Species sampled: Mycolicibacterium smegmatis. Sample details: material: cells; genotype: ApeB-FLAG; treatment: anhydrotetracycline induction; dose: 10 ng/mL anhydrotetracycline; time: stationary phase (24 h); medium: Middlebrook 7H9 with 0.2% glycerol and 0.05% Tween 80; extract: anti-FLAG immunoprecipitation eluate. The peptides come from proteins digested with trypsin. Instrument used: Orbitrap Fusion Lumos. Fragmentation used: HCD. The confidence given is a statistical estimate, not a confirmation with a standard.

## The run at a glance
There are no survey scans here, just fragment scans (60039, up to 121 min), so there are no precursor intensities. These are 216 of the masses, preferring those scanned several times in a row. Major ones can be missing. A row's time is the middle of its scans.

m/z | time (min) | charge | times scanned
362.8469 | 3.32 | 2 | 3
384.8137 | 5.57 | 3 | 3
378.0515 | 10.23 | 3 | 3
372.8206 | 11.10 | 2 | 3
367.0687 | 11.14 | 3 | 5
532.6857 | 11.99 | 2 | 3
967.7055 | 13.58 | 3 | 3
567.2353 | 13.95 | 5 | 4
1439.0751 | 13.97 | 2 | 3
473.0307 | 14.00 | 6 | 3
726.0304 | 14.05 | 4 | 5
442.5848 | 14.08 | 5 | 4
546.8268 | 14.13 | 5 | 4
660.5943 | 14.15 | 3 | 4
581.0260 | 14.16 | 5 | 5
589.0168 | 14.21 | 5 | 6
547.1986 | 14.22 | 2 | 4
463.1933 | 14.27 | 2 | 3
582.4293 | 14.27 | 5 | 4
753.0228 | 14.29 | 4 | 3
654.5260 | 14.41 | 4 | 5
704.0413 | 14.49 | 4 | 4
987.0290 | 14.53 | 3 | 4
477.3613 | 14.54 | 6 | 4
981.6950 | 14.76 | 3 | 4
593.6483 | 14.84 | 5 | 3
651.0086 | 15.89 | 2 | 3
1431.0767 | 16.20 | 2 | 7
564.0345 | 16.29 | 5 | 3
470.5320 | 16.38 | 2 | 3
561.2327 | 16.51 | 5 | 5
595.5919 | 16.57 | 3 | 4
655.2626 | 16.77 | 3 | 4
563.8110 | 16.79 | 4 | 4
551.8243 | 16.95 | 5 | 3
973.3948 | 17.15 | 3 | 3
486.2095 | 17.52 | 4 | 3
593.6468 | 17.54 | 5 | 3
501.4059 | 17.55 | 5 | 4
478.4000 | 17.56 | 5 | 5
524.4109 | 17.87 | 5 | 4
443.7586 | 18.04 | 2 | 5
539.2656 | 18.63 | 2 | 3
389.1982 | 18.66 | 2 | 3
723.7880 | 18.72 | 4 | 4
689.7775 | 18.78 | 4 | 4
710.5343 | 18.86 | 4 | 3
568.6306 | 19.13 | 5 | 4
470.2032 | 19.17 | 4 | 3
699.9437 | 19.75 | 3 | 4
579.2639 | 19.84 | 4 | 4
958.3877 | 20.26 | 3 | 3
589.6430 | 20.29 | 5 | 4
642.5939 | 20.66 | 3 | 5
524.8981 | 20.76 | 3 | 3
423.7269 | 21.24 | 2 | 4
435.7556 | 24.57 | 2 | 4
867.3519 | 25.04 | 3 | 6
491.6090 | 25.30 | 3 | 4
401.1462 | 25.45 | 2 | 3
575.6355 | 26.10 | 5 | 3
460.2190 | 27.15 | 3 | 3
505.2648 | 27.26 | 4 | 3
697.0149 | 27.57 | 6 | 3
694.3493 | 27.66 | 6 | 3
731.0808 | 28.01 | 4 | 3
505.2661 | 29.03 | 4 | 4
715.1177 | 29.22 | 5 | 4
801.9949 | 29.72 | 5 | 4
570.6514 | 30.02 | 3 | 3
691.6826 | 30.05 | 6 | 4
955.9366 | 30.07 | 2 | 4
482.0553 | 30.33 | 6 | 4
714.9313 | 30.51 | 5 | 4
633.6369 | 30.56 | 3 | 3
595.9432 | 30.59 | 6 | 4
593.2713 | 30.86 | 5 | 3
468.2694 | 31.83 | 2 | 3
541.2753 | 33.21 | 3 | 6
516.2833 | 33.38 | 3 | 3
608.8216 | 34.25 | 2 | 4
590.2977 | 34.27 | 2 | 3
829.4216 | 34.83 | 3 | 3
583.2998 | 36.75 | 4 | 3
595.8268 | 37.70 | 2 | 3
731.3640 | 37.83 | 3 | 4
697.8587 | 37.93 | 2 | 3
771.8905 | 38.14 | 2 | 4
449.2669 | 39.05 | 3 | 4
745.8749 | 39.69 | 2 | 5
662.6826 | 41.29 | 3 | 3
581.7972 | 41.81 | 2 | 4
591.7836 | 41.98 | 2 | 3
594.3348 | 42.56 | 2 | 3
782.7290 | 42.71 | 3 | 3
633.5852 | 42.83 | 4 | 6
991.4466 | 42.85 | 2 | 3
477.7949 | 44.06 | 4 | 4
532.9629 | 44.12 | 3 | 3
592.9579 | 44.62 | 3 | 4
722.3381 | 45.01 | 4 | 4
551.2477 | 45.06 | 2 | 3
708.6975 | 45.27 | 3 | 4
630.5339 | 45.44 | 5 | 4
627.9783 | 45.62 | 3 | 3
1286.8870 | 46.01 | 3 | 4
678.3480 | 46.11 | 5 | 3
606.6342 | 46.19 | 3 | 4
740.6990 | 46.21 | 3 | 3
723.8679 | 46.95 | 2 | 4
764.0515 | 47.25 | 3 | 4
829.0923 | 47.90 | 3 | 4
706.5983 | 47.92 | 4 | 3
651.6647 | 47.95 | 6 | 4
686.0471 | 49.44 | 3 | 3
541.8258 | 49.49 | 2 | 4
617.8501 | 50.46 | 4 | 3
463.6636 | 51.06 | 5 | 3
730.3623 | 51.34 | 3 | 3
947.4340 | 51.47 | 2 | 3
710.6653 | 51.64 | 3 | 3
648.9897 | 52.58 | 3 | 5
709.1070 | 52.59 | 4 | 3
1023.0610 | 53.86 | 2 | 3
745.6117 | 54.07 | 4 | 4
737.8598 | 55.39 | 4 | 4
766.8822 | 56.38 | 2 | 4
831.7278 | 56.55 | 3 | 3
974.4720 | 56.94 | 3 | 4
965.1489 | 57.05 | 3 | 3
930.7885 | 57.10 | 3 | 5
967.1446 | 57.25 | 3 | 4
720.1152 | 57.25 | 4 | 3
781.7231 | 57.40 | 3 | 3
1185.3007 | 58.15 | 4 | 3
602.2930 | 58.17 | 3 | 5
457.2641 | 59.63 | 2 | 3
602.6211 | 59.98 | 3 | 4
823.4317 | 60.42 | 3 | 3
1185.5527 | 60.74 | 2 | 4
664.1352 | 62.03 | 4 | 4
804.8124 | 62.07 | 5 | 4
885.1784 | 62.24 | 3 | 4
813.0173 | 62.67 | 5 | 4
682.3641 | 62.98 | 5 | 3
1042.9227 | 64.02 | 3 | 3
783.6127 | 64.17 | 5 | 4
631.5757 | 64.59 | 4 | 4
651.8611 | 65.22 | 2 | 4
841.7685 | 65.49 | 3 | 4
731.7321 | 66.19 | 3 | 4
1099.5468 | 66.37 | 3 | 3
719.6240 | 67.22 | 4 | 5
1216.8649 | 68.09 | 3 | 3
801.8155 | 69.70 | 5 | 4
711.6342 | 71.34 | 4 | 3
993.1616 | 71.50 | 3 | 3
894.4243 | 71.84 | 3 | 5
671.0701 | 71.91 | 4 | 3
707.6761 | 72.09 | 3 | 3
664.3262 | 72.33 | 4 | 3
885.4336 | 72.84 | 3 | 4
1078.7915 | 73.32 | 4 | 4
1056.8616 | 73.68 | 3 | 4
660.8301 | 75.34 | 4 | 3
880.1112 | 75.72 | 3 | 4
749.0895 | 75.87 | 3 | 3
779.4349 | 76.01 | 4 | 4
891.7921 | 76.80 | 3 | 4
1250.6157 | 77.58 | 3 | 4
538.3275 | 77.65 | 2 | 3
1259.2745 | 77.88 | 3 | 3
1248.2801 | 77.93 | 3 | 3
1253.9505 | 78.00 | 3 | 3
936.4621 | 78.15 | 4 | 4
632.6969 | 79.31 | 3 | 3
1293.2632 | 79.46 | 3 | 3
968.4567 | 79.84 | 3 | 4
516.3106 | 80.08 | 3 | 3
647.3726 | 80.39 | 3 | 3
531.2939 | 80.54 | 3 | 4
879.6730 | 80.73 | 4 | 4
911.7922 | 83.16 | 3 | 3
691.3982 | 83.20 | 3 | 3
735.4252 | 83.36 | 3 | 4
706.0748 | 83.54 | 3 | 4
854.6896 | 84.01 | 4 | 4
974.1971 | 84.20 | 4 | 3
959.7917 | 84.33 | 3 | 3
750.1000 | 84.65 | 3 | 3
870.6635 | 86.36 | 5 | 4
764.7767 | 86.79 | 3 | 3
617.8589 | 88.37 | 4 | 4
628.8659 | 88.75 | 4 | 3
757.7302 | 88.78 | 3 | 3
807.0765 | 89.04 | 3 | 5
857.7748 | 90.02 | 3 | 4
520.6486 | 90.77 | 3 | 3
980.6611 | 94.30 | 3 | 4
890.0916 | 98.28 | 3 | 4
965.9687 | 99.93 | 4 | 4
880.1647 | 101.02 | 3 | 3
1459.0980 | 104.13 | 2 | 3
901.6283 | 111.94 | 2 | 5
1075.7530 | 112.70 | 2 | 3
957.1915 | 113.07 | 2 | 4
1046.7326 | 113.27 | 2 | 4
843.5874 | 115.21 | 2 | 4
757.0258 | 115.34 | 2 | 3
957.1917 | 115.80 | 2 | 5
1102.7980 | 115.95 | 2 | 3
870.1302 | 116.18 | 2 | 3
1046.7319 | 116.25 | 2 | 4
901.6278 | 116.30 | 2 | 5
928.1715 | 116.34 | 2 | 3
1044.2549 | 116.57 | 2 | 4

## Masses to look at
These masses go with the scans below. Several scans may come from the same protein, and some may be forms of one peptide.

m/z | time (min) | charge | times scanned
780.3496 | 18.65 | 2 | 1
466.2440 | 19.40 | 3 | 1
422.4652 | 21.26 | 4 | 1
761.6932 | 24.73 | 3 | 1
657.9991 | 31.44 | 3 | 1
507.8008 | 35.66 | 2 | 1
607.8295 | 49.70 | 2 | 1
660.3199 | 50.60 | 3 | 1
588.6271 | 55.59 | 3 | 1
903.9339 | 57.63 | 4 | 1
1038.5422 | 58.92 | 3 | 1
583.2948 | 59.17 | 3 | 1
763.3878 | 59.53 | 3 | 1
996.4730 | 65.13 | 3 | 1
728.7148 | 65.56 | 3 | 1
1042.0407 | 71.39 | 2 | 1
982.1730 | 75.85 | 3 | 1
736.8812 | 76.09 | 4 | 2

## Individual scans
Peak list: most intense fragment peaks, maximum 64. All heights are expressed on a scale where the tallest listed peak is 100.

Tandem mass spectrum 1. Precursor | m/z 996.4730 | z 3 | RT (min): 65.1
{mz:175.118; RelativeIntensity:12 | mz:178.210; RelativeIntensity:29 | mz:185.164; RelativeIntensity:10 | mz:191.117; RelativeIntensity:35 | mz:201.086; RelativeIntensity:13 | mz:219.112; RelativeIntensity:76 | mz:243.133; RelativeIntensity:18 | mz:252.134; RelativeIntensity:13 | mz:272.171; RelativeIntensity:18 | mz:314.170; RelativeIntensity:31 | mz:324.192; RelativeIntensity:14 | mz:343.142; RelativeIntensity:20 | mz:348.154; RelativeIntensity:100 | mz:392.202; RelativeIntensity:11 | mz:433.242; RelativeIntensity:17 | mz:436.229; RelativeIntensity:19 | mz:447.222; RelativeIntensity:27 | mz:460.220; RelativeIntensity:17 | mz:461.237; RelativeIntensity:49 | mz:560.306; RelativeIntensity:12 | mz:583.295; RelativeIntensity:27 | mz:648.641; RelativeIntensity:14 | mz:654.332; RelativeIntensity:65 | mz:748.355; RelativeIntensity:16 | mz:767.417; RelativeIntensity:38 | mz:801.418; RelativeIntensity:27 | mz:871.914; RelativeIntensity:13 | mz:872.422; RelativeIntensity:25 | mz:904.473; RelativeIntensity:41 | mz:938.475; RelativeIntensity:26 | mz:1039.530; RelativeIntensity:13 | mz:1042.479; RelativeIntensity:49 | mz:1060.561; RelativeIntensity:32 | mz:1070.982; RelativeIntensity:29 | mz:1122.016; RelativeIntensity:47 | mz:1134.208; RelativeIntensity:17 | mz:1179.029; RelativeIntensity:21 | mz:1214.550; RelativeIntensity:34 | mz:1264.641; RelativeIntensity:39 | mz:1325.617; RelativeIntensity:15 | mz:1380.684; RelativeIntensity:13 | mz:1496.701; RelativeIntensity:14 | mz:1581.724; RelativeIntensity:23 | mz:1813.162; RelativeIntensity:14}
Sequence: FAELVADTGPQNYSDDGFGVHLAFFNR 99%
Matched peaks: 175.12 y1; 436.23 y3; 583.30 y4; 654.33 y5; 767.42 y6; 904.47 y7; 1060.56 y9; 1264.64 y11; 1581.72 y14; 1042.48 y18++; 1070.98 y19++; 1179.03 y21++; 1214.55 y22++; 219.11 b2; 348.15 b3; 461.24 b4; 560.31 b5; 191.12 a2; 433.24 a4; 201.09 internal AE; 243.13 internal EL; 314.17 internal AEL

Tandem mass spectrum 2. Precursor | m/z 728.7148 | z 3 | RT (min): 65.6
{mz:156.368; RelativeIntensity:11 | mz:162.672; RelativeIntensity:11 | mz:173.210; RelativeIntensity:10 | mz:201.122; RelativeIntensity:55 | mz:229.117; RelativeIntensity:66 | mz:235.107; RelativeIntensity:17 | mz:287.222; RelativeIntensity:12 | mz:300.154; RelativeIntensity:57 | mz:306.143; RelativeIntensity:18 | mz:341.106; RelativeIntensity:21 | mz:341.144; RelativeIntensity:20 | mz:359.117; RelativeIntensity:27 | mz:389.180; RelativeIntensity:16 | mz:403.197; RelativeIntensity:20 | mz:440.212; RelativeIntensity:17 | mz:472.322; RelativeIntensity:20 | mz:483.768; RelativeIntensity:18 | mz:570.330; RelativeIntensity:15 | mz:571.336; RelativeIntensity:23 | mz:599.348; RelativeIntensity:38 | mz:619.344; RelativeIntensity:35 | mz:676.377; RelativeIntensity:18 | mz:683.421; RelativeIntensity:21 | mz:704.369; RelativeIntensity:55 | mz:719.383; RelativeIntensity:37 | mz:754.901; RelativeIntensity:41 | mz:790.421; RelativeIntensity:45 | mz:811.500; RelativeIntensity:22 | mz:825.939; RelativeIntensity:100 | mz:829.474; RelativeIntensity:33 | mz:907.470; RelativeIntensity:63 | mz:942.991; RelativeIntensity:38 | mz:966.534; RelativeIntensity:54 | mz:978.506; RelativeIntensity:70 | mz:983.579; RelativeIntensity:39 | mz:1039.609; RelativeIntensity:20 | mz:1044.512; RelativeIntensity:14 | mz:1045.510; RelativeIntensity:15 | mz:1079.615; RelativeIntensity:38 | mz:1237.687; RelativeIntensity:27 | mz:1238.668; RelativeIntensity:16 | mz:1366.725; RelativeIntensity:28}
Sequence: VEAAYAAAAESALHLEDILAR 99%
Matched peaks: 472.32 y4; 829.47 y7; 966.53 y8; 483.77 y8++; 1079.62 y9; 1237.69 y11; 619.34 y11++; 1366.73 y12; 719.38 y13++; 754.90 y14++; 790.42 y15++; 825.94 y16++; 907.47 y17++; 942.99 y18++; 978.51 y19++; 229.12 b2; 300.15 b3; 201.12 a2; 235.11 internal AY; 306.14 internal AAY
Probable second peptide in the scan: GRDYVIPQDVVEVIPDVLR/3 at m/z 728.07, with 599.35 y5; 704.37 b6; 811.50 y7; 1039.61 y9; 1044.51 b9

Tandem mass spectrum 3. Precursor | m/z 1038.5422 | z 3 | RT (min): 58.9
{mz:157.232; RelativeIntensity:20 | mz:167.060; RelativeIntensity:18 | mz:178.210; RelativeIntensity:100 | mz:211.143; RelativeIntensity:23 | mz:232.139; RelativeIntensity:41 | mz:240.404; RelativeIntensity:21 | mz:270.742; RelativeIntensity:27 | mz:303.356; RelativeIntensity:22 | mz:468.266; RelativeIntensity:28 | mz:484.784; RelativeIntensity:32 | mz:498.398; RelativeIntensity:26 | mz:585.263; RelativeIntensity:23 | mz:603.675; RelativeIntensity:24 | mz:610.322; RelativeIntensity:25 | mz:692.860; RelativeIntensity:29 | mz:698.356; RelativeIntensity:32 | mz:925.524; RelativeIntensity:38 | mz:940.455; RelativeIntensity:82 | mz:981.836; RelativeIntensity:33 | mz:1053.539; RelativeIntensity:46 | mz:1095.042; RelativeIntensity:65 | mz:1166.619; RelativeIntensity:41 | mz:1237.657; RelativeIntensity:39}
Sequence: VAPSITEKVPLMGADGYFALINQTEHVGR 90%
Matched peaks: 232.14 y2; 468.27 y4; 698.36 y6; 940.46 y8; 1053.54 y9; 1166.62 y10; 1237.66 y11; 692.86 y12++; 1095.04 y20++; 981.84 y27+++; 925.52 b9; 610.32 y11-H2O++; 211.14 internal PL; 585.26 internal PLMGAD

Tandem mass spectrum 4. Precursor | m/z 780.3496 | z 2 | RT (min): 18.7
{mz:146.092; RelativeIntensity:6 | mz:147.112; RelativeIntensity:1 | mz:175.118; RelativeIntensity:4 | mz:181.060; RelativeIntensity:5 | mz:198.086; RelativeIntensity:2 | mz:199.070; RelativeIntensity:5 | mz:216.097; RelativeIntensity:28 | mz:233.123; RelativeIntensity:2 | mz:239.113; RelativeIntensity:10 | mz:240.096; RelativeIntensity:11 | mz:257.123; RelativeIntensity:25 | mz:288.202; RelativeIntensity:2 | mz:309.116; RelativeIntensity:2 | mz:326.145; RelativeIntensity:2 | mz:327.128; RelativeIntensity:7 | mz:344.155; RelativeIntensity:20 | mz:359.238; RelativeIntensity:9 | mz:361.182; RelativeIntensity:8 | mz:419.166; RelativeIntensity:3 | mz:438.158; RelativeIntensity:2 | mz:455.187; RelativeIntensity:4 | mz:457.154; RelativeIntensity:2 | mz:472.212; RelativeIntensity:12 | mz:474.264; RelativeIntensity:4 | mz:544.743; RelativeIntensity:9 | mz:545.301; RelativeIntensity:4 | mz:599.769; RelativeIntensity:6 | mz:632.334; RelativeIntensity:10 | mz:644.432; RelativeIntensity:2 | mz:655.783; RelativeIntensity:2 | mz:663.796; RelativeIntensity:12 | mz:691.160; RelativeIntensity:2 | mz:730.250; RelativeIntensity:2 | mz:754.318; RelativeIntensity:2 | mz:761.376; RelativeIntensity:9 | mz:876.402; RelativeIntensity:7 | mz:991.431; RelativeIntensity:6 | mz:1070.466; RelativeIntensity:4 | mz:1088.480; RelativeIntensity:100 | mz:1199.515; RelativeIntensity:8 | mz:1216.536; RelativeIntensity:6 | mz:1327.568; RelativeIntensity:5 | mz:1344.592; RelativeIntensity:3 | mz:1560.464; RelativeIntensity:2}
Sequence: SQQQPDDESADALR 99%
Matched peaks: 175.12 y1; 288.20 y2; 359.24 y3; 474.26 y4; 545.30 y5; 632.33 y6; 761.38 y7; 876.40 y8; 991.43 y9; 1088.48 y10; 544.74 y10++; 1216.54 y11; 1344.59 y12; 216.10 b2; 344.16 b3; 472.21 b4; 1070.47 y10-H2O; 1199.52 y11-NH3; 599.77 y11-H2O++; 1327.57 y12-NH3; 663.80 y12-H2O++; 198.09 b2-H2O; 199.07 b2-NH3; 326.15 b3-H2O; 327.13 b3-NH3; 455.19 b4-NH3; 257.12 internal QQ; 457.15 internal PDDE

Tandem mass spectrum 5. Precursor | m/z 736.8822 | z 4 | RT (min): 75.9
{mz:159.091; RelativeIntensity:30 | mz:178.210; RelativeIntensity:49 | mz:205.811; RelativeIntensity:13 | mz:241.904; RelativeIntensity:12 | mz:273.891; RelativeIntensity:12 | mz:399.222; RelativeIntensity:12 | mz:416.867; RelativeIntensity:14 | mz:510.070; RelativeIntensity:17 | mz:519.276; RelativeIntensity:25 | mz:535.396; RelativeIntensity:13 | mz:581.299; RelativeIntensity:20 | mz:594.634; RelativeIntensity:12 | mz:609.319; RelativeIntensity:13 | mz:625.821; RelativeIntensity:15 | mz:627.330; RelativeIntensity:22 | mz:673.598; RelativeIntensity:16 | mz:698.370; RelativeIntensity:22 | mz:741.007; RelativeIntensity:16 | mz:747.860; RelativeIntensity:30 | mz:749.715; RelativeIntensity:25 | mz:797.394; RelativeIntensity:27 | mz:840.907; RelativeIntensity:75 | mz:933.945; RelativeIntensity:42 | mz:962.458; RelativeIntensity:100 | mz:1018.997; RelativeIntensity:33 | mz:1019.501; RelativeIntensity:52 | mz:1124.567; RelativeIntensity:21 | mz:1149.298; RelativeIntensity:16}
Sequence: EVAEVVAPILGWSVEDVDREVATYAAR 90%
Matched peaks: 581.30 y5; 625.82 y11++; 747.86 y13++; 797.39 y14++; 840.91 y15++; 933.95 y16++; 962.46 y17++; 1019.00 y18++; 749.72 y20+++; 627.33 b6; 698.37 b7; 609.32 b6-H2O; 399.22 internal VAEV; 159.09 immonium W; 1019.50 y18++ isotope

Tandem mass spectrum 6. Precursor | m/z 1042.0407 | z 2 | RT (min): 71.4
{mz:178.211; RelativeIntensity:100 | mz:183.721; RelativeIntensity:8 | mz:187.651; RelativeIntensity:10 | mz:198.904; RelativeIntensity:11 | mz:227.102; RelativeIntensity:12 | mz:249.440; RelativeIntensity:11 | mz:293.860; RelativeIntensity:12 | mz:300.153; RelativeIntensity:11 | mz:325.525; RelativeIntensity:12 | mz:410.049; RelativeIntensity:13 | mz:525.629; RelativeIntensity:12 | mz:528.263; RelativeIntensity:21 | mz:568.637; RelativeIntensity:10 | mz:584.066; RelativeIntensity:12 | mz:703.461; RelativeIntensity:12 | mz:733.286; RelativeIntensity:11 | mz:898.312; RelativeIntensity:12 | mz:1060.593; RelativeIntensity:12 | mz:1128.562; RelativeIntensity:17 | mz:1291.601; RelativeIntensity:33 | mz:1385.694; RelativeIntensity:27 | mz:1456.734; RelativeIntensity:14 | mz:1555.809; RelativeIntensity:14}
Sequence: EVAEVVAPILGWSVEDVDR 60%
Matched peaks: 1385.69 y12; 1456.73 y13; 1555.81 y14; 300.15 b3; 528.26 b5; 1060.59 b11-H2O

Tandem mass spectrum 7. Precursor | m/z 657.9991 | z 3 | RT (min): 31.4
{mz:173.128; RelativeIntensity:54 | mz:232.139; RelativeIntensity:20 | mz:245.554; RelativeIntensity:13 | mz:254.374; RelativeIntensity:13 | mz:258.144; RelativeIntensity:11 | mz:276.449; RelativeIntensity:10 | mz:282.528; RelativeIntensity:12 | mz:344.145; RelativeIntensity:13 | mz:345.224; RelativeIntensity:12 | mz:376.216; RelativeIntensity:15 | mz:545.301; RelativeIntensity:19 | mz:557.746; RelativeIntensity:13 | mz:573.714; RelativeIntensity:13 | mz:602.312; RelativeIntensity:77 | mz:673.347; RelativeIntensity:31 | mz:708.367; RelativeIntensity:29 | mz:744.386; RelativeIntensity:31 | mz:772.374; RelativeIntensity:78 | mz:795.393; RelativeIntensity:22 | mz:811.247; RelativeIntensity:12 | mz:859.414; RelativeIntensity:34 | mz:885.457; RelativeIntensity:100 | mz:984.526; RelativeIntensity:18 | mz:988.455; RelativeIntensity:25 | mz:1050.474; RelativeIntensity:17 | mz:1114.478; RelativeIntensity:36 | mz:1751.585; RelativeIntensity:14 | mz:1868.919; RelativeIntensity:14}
Sequence: RMQADGLIVEDAAPEGATK 90%
Matched peaks: 376.22 y4; 602.31 y6; 673.35 y7; 744.39 y8; 859.41 y9; 988.46 y10; 772.37 b7; 885.46 b8; 984.53 b9; 344.15 internal VED

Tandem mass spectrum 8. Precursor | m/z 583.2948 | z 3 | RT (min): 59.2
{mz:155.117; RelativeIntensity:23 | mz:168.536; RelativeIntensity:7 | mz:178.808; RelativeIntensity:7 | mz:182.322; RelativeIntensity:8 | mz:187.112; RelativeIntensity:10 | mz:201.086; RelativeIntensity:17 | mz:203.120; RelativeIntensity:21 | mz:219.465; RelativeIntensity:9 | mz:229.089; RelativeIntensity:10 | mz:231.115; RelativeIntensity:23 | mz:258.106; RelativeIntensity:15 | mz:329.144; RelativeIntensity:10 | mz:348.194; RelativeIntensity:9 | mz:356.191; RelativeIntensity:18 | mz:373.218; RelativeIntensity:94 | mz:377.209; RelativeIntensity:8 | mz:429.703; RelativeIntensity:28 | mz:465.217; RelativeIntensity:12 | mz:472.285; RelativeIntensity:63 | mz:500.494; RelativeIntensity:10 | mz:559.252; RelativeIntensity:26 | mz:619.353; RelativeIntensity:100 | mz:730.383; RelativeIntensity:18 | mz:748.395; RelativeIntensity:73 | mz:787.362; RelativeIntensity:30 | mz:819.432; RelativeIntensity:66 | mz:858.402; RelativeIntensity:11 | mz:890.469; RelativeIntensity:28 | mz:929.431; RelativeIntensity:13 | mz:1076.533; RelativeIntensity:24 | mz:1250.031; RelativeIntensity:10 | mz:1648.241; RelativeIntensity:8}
Sequence: VMAADAIDAAAEFVPTR 99%
Matched peaks: 373.22 y3; 187.11 y3++; 472.29 y4; 619.35 y5; 748.40 y6; 819.43 y7; 890.47 y8; 1076.53 y10; 231.12 b2; 559.25 b6; 787.36 b8; 858.40 b9; 929.43 b10; 356.19 y3-NH3; 730.38 y6-H2O; 203.12 a2; 201.09 internal AE; 258.11 internal AAD; 329.14 internal AADA

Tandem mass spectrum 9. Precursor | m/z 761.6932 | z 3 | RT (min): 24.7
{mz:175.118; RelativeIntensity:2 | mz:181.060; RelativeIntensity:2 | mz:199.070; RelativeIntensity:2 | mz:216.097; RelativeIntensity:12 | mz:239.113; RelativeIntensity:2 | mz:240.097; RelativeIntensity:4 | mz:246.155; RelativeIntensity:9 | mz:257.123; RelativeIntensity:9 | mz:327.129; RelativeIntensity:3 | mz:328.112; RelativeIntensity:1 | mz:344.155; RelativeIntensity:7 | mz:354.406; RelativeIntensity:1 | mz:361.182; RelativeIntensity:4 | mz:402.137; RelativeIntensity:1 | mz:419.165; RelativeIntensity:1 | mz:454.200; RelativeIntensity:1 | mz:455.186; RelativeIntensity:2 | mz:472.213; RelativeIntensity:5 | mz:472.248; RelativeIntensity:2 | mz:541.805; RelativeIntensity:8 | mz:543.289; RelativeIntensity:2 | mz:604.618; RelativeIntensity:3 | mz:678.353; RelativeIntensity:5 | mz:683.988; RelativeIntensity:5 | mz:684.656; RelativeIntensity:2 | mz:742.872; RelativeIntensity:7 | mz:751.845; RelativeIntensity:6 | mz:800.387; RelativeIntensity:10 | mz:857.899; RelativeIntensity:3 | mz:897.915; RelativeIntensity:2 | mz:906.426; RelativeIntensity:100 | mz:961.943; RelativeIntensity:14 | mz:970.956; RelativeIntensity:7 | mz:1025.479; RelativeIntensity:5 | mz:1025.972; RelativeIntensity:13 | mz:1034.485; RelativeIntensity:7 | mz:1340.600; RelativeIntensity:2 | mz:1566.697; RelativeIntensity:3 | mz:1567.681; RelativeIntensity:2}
Against scan 4, this peptide measures about 723.37 Da heavier. The peaks in common include scan 4's b2, b3, b4 and y1.
Sequence: SQQQPDDESADALRQAAPEAR 99%
Matched peaks: 175.12 y1; 246.16 y2; 472.25 y4; 543.29 y5; 541.81 y10++; 678.35 y13++; 742.87 y14++; 800.39 y15++; 857.90 y16++; 1034.49 y19++; 216.10 b2; 344.16 b3; 472.21 b4; 961.94 y18-NH3++; 1025.48 y19-H2O++; 1025.97 y19-NH3++; 199.07 b2-NH3; 327.13 b3-NH3; 454.20 b4-H2O; 455.19 b4-NH3; 257.12 internal QQ; 328.11 internal PDD

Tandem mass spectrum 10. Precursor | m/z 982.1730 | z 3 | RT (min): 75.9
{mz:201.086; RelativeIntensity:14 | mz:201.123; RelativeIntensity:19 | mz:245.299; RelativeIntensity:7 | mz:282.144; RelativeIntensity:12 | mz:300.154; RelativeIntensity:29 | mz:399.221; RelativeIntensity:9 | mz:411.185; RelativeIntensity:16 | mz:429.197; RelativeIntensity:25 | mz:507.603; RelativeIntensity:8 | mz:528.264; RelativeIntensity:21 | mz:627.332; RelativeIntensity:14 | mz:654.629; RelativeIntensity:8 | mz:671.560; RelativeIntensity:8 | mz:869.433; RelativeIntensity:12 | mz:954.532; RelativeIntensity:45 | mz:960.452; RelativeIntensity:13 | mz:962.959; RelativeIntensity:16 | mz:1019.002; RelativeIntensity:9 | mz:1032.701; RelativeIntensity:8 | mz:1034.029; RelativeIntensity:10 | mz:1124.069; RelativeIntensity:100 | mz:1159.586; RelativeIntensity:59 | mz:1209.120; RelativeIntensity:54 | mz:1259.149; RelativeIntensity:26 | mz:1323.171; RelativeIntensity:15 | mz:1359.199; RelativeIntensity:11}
Sequence: EVAEVVAPILGWSVEDVDREVATYAAR 60%
Matched peaks: 1019.00 y18++; 1124.07 y20++; 1159.59 y21++; 1209.12 y22++; 1323.17 y24++; 300.15 b3; 429.20 b4; 528.26 b5; 627.33 b6; 282.14 b3-H2O; 411.19 b4-H2O; 201.12 a2; 201.09 internal AE; 399.22 internal VAEV

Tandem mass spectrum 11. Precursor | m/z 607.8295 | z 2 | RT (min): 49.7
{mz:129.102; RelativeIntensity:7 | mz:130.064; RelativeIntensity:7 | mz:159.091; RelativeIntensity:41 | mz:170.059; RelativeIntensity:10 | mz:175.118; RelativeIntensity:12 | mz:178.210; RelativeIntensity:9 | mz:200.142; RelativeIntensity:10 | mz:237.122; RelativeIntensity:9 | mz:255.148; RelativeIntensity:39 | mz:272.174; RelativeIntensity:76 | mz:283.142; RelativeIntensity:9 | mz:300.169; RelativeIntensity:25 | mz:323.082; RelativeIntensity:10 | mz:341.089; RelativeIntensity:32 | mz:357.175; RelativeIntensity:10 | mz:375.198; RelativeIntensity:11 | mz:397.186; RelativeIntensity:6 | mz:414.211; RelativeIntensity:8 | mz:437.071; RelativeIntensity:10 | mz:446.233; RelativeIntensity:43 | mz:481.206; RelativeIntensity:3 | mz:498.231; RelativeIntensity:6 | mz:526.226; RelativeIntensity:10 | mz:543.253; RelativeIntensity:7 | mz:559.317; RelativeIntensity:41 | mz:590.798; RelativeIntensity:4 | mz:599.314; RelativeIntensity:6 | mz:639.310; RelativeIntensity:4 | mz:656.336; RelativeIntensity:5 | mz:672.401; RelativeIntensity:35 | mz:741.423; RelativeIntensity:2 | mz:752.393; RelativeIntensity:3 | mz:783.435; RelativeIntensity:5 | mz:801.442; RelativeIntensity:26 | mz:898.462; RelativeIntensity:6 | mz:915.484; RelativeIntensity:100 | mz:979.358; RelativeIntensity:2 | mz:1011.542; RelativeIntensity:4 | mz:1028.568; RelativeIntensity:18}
Sequence: WLNELIAAER 99%
Matched peaks: 175.12 y1; 375.20 y3; 446.23 y4; 559.32 y5; 672.40 y6; 801.44 y7; 915.48 y8; 1028.57 y9; 300.17 b2; 414.21 b3; 543.25 b4; 656.34 b5; 783.44 y7-H2O; 898.46 y8-NH3; 1011.54 y9-NH3; 397.19 b3-NH3; 526.23 b4-NH3; 639.31 b5-NH3; 752.39 b6-NH3; 272.17 a2; 599.31 precursor-NH3++; 357.18 internal LNE; 159.09 immonium W

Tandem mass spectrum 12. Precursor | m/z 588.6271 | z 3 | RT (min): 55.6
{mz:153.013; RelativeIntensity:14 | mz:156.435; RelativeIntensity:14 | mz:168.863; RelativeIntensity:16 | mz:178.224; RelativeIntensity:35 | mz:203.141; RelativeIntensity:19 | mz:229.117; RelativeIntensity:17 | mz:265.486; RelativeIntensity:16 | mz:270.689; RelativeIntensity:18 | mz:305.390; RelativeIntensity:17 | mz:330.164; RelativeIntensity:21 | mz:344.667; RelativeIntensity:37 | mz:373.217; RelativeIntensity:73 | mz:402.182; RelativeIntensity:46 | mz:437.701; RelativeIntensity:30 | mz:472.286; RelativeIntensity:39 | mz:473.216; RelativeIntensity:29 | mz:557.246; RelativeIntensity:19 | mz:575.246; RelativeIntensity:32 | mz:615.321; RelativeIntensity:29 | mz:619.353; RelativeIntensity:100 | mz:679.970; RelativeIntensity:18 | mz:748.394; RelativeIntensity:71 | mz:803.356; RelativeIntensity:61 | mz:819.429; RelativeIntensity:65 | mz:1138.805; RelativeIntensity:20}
Against scan 8, the neutral mass is about 16.00 Da heavier. Recurring here: that scan's y3, y4, y5, y6 and y7. Shifted by that mass: scan 8's b6 to 575.25, b8 to 803.36.
Sequence: VM(+15.99)AADAIDAAAEFVPTR 90%
Matched peaks: 373.22 y3; 472.29 y4; 619.35 y5; 748.39 y6; 819.43 y7; 575.25 b6; 803.36 b8; 229.12 internal ID

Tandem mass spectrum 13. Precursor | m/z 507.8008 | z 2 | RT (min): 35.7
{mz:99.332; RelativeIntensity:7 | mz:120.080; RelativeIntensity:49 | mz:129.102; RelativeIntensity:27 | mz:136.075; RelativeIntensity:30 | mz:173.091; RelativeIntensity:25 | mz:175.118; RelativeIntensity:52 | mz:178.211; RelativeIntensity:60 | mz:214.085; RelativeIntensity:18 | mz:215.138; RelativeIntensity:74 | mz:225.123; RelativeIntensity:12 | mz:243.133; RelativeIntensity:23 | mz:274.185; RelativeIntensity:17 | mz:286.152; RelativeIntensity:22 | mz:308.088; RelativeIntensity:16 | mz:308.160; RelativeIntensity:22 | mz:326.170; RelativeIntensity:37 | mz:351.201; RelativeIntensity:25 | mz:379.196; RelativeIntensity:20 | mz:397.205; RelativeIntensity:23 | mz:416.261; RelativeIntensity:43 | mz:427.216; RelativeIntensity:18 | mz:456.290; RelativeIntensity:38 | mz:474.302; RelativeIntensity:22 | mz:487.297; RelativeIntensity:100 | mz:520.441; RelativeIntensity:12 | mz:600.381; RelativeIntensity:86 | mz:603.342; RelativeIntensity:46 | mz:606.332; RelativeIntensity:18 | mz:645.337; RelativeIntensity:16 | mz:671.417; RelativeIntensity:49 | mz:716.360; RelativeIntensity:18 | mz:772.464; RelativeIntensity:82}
Sequence: ELTALALQR 99%
Matched peaks: 175.12 y1; 416.26 y3; 487.30 y4; 600.38 y5; 671.42 y6; 772.46 y7; 243.13 b2; 286.15 y2-NH3; 225.12 b2-H2O; 326.17 b3-H2O; 397.21 b4-H2O; 215.14 a2; 173.09 internal TA

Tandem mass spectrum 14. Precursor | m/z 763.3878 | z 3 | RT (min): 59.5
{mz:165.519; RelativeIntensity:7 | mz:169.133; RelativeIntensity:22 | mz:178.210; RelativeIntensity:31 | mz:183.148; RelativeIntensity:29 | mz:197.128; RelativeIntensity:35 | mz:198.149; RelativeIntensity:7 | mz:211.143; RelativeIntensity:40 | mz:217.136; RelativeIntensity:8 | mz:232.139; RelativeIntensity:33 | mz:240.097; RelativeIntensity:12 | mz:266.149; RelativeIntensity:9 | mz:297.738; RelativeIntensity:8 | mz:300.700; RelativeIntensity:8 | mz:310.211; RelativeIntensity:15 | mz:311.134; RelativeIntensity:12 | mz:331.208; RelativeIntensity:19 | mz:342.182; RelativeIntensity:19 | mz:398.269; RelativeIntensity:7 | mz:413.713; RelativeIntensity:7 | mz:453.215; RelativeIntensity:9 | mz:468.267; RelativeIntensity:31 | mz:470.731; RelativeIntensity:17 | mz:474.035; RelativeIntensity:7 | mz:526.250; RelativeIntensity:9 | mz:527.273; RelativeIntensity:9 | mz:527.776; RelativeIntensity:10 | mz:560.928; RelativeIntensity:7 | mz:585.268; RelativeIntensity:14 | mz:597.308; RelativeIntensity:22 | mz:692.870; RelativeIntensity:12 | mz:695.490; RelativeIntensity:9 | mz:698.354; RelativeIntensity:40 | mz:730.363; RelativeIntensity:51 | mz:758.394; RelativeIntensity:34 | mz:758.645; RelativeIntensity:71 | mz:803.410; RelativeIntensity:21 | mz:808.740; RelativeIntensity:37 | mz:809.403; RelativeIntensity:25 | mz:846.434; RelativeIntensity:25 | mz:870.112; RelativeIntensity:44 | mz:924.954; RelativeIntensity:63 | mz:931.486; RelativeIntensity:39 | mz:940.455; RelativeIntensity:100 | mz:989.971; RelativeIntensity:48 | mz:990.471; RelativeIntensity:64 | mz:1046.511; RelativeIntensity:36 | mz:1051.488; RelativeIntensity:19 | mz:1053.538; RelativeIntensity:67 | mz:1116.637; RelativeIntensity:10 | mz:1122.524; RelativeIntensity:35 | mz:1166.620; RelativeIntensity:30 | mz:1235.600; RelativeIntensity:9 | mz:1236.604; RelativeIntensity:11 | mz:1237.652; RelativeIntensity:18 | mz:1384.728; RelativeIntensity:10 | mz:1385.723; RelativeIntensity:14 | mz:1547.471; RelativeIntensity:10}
Against scan 3, this peptide measures about 825.46 Da lighter. The peaks in common include scan 3's y2, y4, y6, y8, y9, y10, y11 and y12++.
Sequence: VPLMGADGYFALINQTEHVGR 99%
Matched peaks: 232.14 y2; 331.21 y3; 468.27 y4; 597.31 y5; 698.35 y6; 413.71 y7++; 940.46 y8; 470.73 y8++; 1053.54 y9; 527.27 y9++; 1166.62 y10; 1237.65 y11; 1384.73 y12; 692.87 y12++; 989.97 y18++; 1046.51 y19++; 730.36 y20+++; 197.13 b2; 310.21 b3; 1051.49 b10; 1122.52 b11; 1235.60 b12; 169.13 a2; 183.15 internal PL-CO; 211.14 internal PL; 342.18 internal PLM; 585.27 internal PLMGAD; 527.78 y9++ isotope; 990.47 y18++ isotope; 1236.60 b12 isotope; 1385.72 y12 isotope

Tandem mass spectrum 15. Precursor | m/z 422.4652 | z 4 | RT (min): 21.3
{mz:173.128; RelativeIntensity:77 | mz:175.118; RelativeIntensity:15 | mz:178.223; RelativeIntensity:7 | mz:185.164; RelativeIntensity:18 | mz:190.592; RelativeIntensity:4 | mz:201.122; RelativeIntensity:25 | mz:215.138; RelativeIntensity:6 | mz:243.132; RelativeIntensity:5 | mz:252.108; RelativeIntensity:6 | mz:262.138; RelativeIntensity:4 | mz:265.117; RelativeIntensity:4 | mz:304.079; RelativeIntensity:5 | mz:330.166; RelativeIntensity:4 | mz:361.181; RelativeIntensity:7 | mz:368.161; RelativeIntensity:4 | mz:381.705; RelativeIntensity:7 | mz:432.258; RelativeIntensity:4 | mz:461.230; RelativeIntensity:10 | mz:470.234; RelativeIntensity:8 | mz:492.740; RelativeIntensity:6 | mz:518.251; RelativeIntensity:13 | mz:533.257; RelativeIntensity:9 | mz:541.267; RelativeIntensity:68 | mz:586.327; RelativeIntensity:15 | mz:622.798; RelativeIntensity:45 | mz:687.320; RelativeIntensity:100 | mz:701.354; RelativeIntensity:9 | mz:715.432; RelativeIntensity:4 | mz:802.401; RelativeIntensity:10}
Sequence: ISIEYPHRGVEC(+57.02)AR 90%
Matched peaks: 175.12 y1; 492.74 y8++; 541.27 y9++; 361.18 y9+++; 622.80 y10++; 687.32 y11++; 201.12 b2; 173.13 a2; 215.14 internal IE-CO; 243.13 internal IE; 330.17 internal SIE

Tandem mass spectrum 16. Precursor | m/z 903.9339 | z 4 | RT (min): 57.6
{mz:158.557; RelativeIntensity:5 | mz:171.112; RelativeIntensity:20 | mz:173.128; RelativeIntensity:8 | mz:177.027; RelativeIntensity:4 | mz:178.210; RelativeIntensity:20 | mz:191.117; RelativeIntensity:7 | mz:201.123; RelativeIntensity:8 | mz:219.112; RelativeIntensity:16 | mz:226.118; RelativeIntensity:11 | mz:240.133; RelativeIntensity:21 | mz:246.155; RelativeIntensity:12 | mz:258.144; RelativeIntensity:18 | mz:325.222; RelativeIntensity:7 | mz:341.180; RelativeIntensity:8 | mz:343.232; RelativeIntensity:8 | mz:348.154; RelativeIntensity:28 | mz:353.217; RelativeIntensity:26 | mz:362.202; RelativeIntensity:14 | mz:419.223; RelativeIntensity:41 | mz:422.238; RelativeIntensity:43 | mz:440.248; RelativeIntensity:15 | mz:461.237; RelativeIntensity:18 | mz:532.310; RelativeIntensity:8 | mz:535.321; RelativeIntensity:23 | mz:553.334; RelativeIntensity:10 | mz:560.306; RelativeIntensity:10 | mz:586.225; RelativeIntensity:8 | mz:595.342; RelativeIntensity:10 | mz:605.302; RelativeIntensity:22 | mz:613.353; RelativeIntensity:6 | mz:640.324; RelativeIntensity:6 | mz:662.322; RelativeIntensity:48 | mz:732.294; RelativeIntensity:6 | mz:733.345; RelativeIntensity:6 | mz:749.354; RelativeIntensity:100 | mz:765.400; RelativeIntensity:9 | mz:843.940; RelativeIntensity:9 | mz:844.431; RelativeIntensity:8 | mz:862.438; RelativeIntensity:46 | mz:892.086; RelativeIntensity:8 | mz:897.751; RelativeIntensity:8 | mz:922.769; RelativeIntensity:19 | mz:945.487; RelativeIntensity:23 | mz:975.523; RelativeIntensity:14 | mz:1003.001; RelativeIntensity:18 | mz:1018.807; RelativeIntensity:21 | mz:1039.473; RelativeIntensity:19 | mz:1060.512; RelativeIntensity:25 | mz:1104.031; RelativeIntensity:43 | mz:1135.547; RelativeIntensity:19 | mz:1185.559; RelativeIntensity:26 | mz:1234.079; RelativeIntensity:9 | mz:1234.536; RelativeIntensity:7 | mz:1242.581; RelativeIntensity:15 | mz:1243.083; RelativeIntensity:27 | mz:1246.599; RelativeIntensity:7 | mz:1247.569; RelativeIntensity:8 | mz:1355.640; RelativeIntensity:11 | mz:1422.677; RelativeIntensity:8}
Relative to scan 1, the neutral mass is about 625.31 Da heavier. Recurring here: that scan's b2, b3, b4 and b5.
Sequence: FAELVADTGPQNYSDDGFGVHLAFFNRTPAEAR 90%
Matched peaks: 246.16 y2; 640.32 y11++; 765.40 y13++; 945.49 y17++; 1003.00 y18++; 1060.51 y19++; 1104.03 y20++; 1185.56 y21++; 1242.58 y22++; 922.77 y25+++; 219.11 b2; 348.15 b3; 461.24 b4; 560.31 b5; 1234.08 y22-NH3++; 191.12 a2; 532.31 a5; 1243.08 y22++ isotope

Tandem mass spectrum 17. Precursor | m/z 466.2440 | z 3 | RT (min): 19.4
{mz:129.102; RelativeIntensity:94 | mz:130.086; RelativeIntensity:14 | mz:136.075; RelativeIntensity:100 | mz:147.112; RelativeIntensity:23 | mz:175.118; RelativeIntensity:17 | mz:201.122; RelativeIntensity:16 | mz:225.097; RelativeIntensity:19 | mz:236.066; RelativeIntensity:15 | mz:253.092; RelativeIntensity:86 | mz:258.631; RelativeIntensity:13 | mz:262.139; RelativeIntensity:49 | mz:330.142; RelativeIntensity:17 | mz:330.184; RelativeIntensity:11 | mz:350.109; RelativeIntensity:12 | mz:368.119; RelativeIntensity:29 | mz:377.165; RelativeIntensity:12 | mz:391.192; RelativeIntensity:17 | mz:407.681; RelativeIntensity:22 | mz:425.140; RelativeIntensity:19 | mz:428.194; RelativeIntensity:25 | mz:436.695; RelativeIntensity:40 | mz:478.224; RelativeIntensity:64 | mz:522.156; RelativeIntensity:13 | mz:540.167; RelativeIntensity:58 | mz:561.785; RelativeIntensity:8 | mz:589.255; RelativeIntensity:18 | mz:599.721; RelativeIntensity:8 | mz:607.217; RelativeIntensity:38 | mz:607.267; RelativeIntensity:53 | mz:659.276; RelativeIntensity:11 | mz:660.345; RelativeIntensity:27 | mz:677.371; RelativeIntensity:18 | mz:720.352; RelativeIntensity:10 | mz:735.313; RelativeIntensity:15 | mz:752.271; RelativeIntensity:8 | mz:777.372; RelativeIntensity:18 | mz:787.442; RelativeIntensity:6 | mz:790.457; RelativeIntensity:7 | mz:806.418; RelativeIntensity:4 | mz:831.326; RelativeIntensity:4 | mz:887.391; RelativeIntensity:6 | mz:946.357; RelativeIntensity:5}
Sequence: QLHQLGLESSER 99%
Matched peaks: 175.12 y1; 391.19 y3; 478.22 y4; 607.27 y5; 720.35 y6; 777.37 y7; 677.37 b6; 790.46 b7; 589.26 y5-H2O; 660.35 b6-NH3; 330.18 b6-H2O++

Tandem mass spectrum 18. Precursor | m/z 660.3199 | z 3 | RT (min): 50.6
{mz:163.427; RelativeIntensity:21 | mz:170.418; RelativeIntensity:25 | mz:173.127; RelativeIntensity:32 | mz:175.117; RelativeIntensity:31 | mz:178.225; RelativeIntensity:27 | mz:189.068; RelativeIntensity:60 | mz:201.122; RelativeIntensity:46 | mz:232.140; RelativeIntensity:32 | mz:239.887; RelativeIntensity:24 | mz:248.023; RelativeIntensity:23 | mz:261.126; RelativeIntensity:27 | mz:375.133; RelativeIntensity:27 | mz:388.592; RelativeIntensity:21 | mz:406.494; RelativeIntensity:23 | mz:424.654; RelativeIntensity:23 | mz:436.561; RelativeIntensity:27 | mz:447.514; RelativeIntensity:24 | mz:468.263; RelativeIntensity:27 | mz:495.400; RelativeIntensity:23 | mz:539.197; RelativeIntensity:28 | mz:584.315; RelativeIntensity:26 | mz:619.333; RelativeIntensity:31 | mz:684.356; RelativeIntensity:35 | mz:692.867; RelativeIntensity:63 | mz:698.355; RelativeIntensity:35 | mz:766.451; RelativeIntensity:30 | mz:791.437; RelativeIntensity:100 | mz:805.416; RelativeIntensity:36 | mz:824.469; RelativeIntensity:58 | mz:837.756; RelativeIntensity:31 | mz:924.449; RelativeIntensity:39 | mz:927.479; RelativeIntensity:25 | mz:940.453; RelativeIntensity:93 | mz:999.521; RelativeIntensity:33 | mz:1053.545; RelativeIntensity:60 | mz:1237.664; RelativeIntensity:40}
Relative to scan 14, this peptide measures about 309.20 Da lighter. Shared peaks include scan 14's y2, y4, y6, y8, y9, y11 and y12++.
Sequence: MGADGYFALINQTEHVGR 99%
Matched peaks: 175.12 y1; 232.14 y2; 468.26 y4; 698.36 y6; 940.45 y8; 1053.55 y9; 1237.66 y11; 619.33 y11++; 692.87 y12++; 924.45 y17++; 189.07 b2; 375.13 b4; 684.36 y12-NH3++

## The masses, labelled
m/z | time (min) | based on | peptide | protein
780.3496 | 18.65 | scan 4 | SQQQPDDESADALR | Glycerol-3-phosphate dehydrogenase (A0QT70)
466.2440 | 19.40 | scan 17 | QLHQLGLESSER | Transcriptional regulator, PadR family protein (A0R7G5)
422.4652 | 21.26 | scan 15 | ISIEYPHRGVEC(+57.02)AR | Glycerol-3-phosphate dehydrogenase (A0QT70)
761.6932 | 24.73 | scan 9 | SQQQPDDESADALRQAAPEAR | Glycerol-3-phosphate dehydrogenase (A0QT70)
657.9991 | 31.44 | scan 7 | RMQADGLIVEDAAPEGATK | Transcriptional regulator, PadR family protein (A0R7G5)
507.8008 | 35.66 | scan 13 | ELTALALQR | dop
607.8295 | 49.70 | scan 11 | WLNELIAAER | Transcriptional regulator, PadR family protein (A0R7G5)
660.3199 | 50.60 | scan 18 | MGADGYFALINQTEHVGR | Glycerol-3-phosphate dehydrogenase (A0QT70)
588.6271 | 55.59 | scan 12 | VM(+15.99)AADAIDAAAEFVPTR | Glycerol-3-phosphate dehydrogenase (A0QT70)
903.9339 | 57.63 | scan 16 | FAELVADTGPQNYSDDGFGVHLAFFNRTPAEAR | Transcriptional regulator, PadR family protein (A0R7G5)
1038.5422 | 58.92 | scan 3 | VAPSITEKVPLMGADGYFALINQTEHVGR | Glycerol-3-phosphate dehydrogenase (A0QT70)
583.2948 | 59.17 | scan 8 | VMAADAIDAAAEFVPTR | Glycerol-3-phosphate dehydrogenase (A0QT70)
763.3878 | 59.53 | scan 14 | VPLMGADGYFALINQTEHVGR | Glycerol-3-phosphate dehydrogenase (A0QT70)
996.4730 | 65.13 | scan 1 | FAELVADTGPQNYSDDGFGVHLAFFNR | Transcriptional regulator, PadR family protein (A0R7G5)
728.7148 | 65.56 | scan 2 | VEAAYAAAAESALHLEDILAR | Glycerol-3-phosphate dehydrogenase (A0QT70)
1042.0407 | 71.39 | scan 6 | EVAEVVAPILGWSVEDVDR (uncertain) | Glycerol-3-phosphate dehydrogenase (A0QT70), if the peptide is right
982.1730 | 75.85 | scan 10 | EVAEVVAPILGWSVEDVDREVATYAAR (uncertain) | Glycerol-3-phosphate dehydrogenase (A0QT70), if the peptide is right
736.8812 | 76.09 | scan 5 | EVAEVVAPILGWSVEDVDREVATYAAR | Glycerol-3-phosphate dehydrogenase (A0QT70)

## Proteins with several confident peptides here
- Scans 1, 7, 11, 16 and 17: 5 peptides of Transcriptional regulator, PadR family protein (MSMEG_6903, A0R7G5). These scans cover residues 48-66, 84-116, 151-162 and 166-175 of its 184 residues.
- Scans 2, 3, 4, 5, 8, 9, 12, 14, 15 and 18: 9 peptides of Glycerol-3-phosphate dehydrogenase (MSMEG_1736, A0QT70). These scans cover residues 389-434, 480-500, 504-544 and 551-571 of its 581 residues. Scans 6 and 10 may belong here too.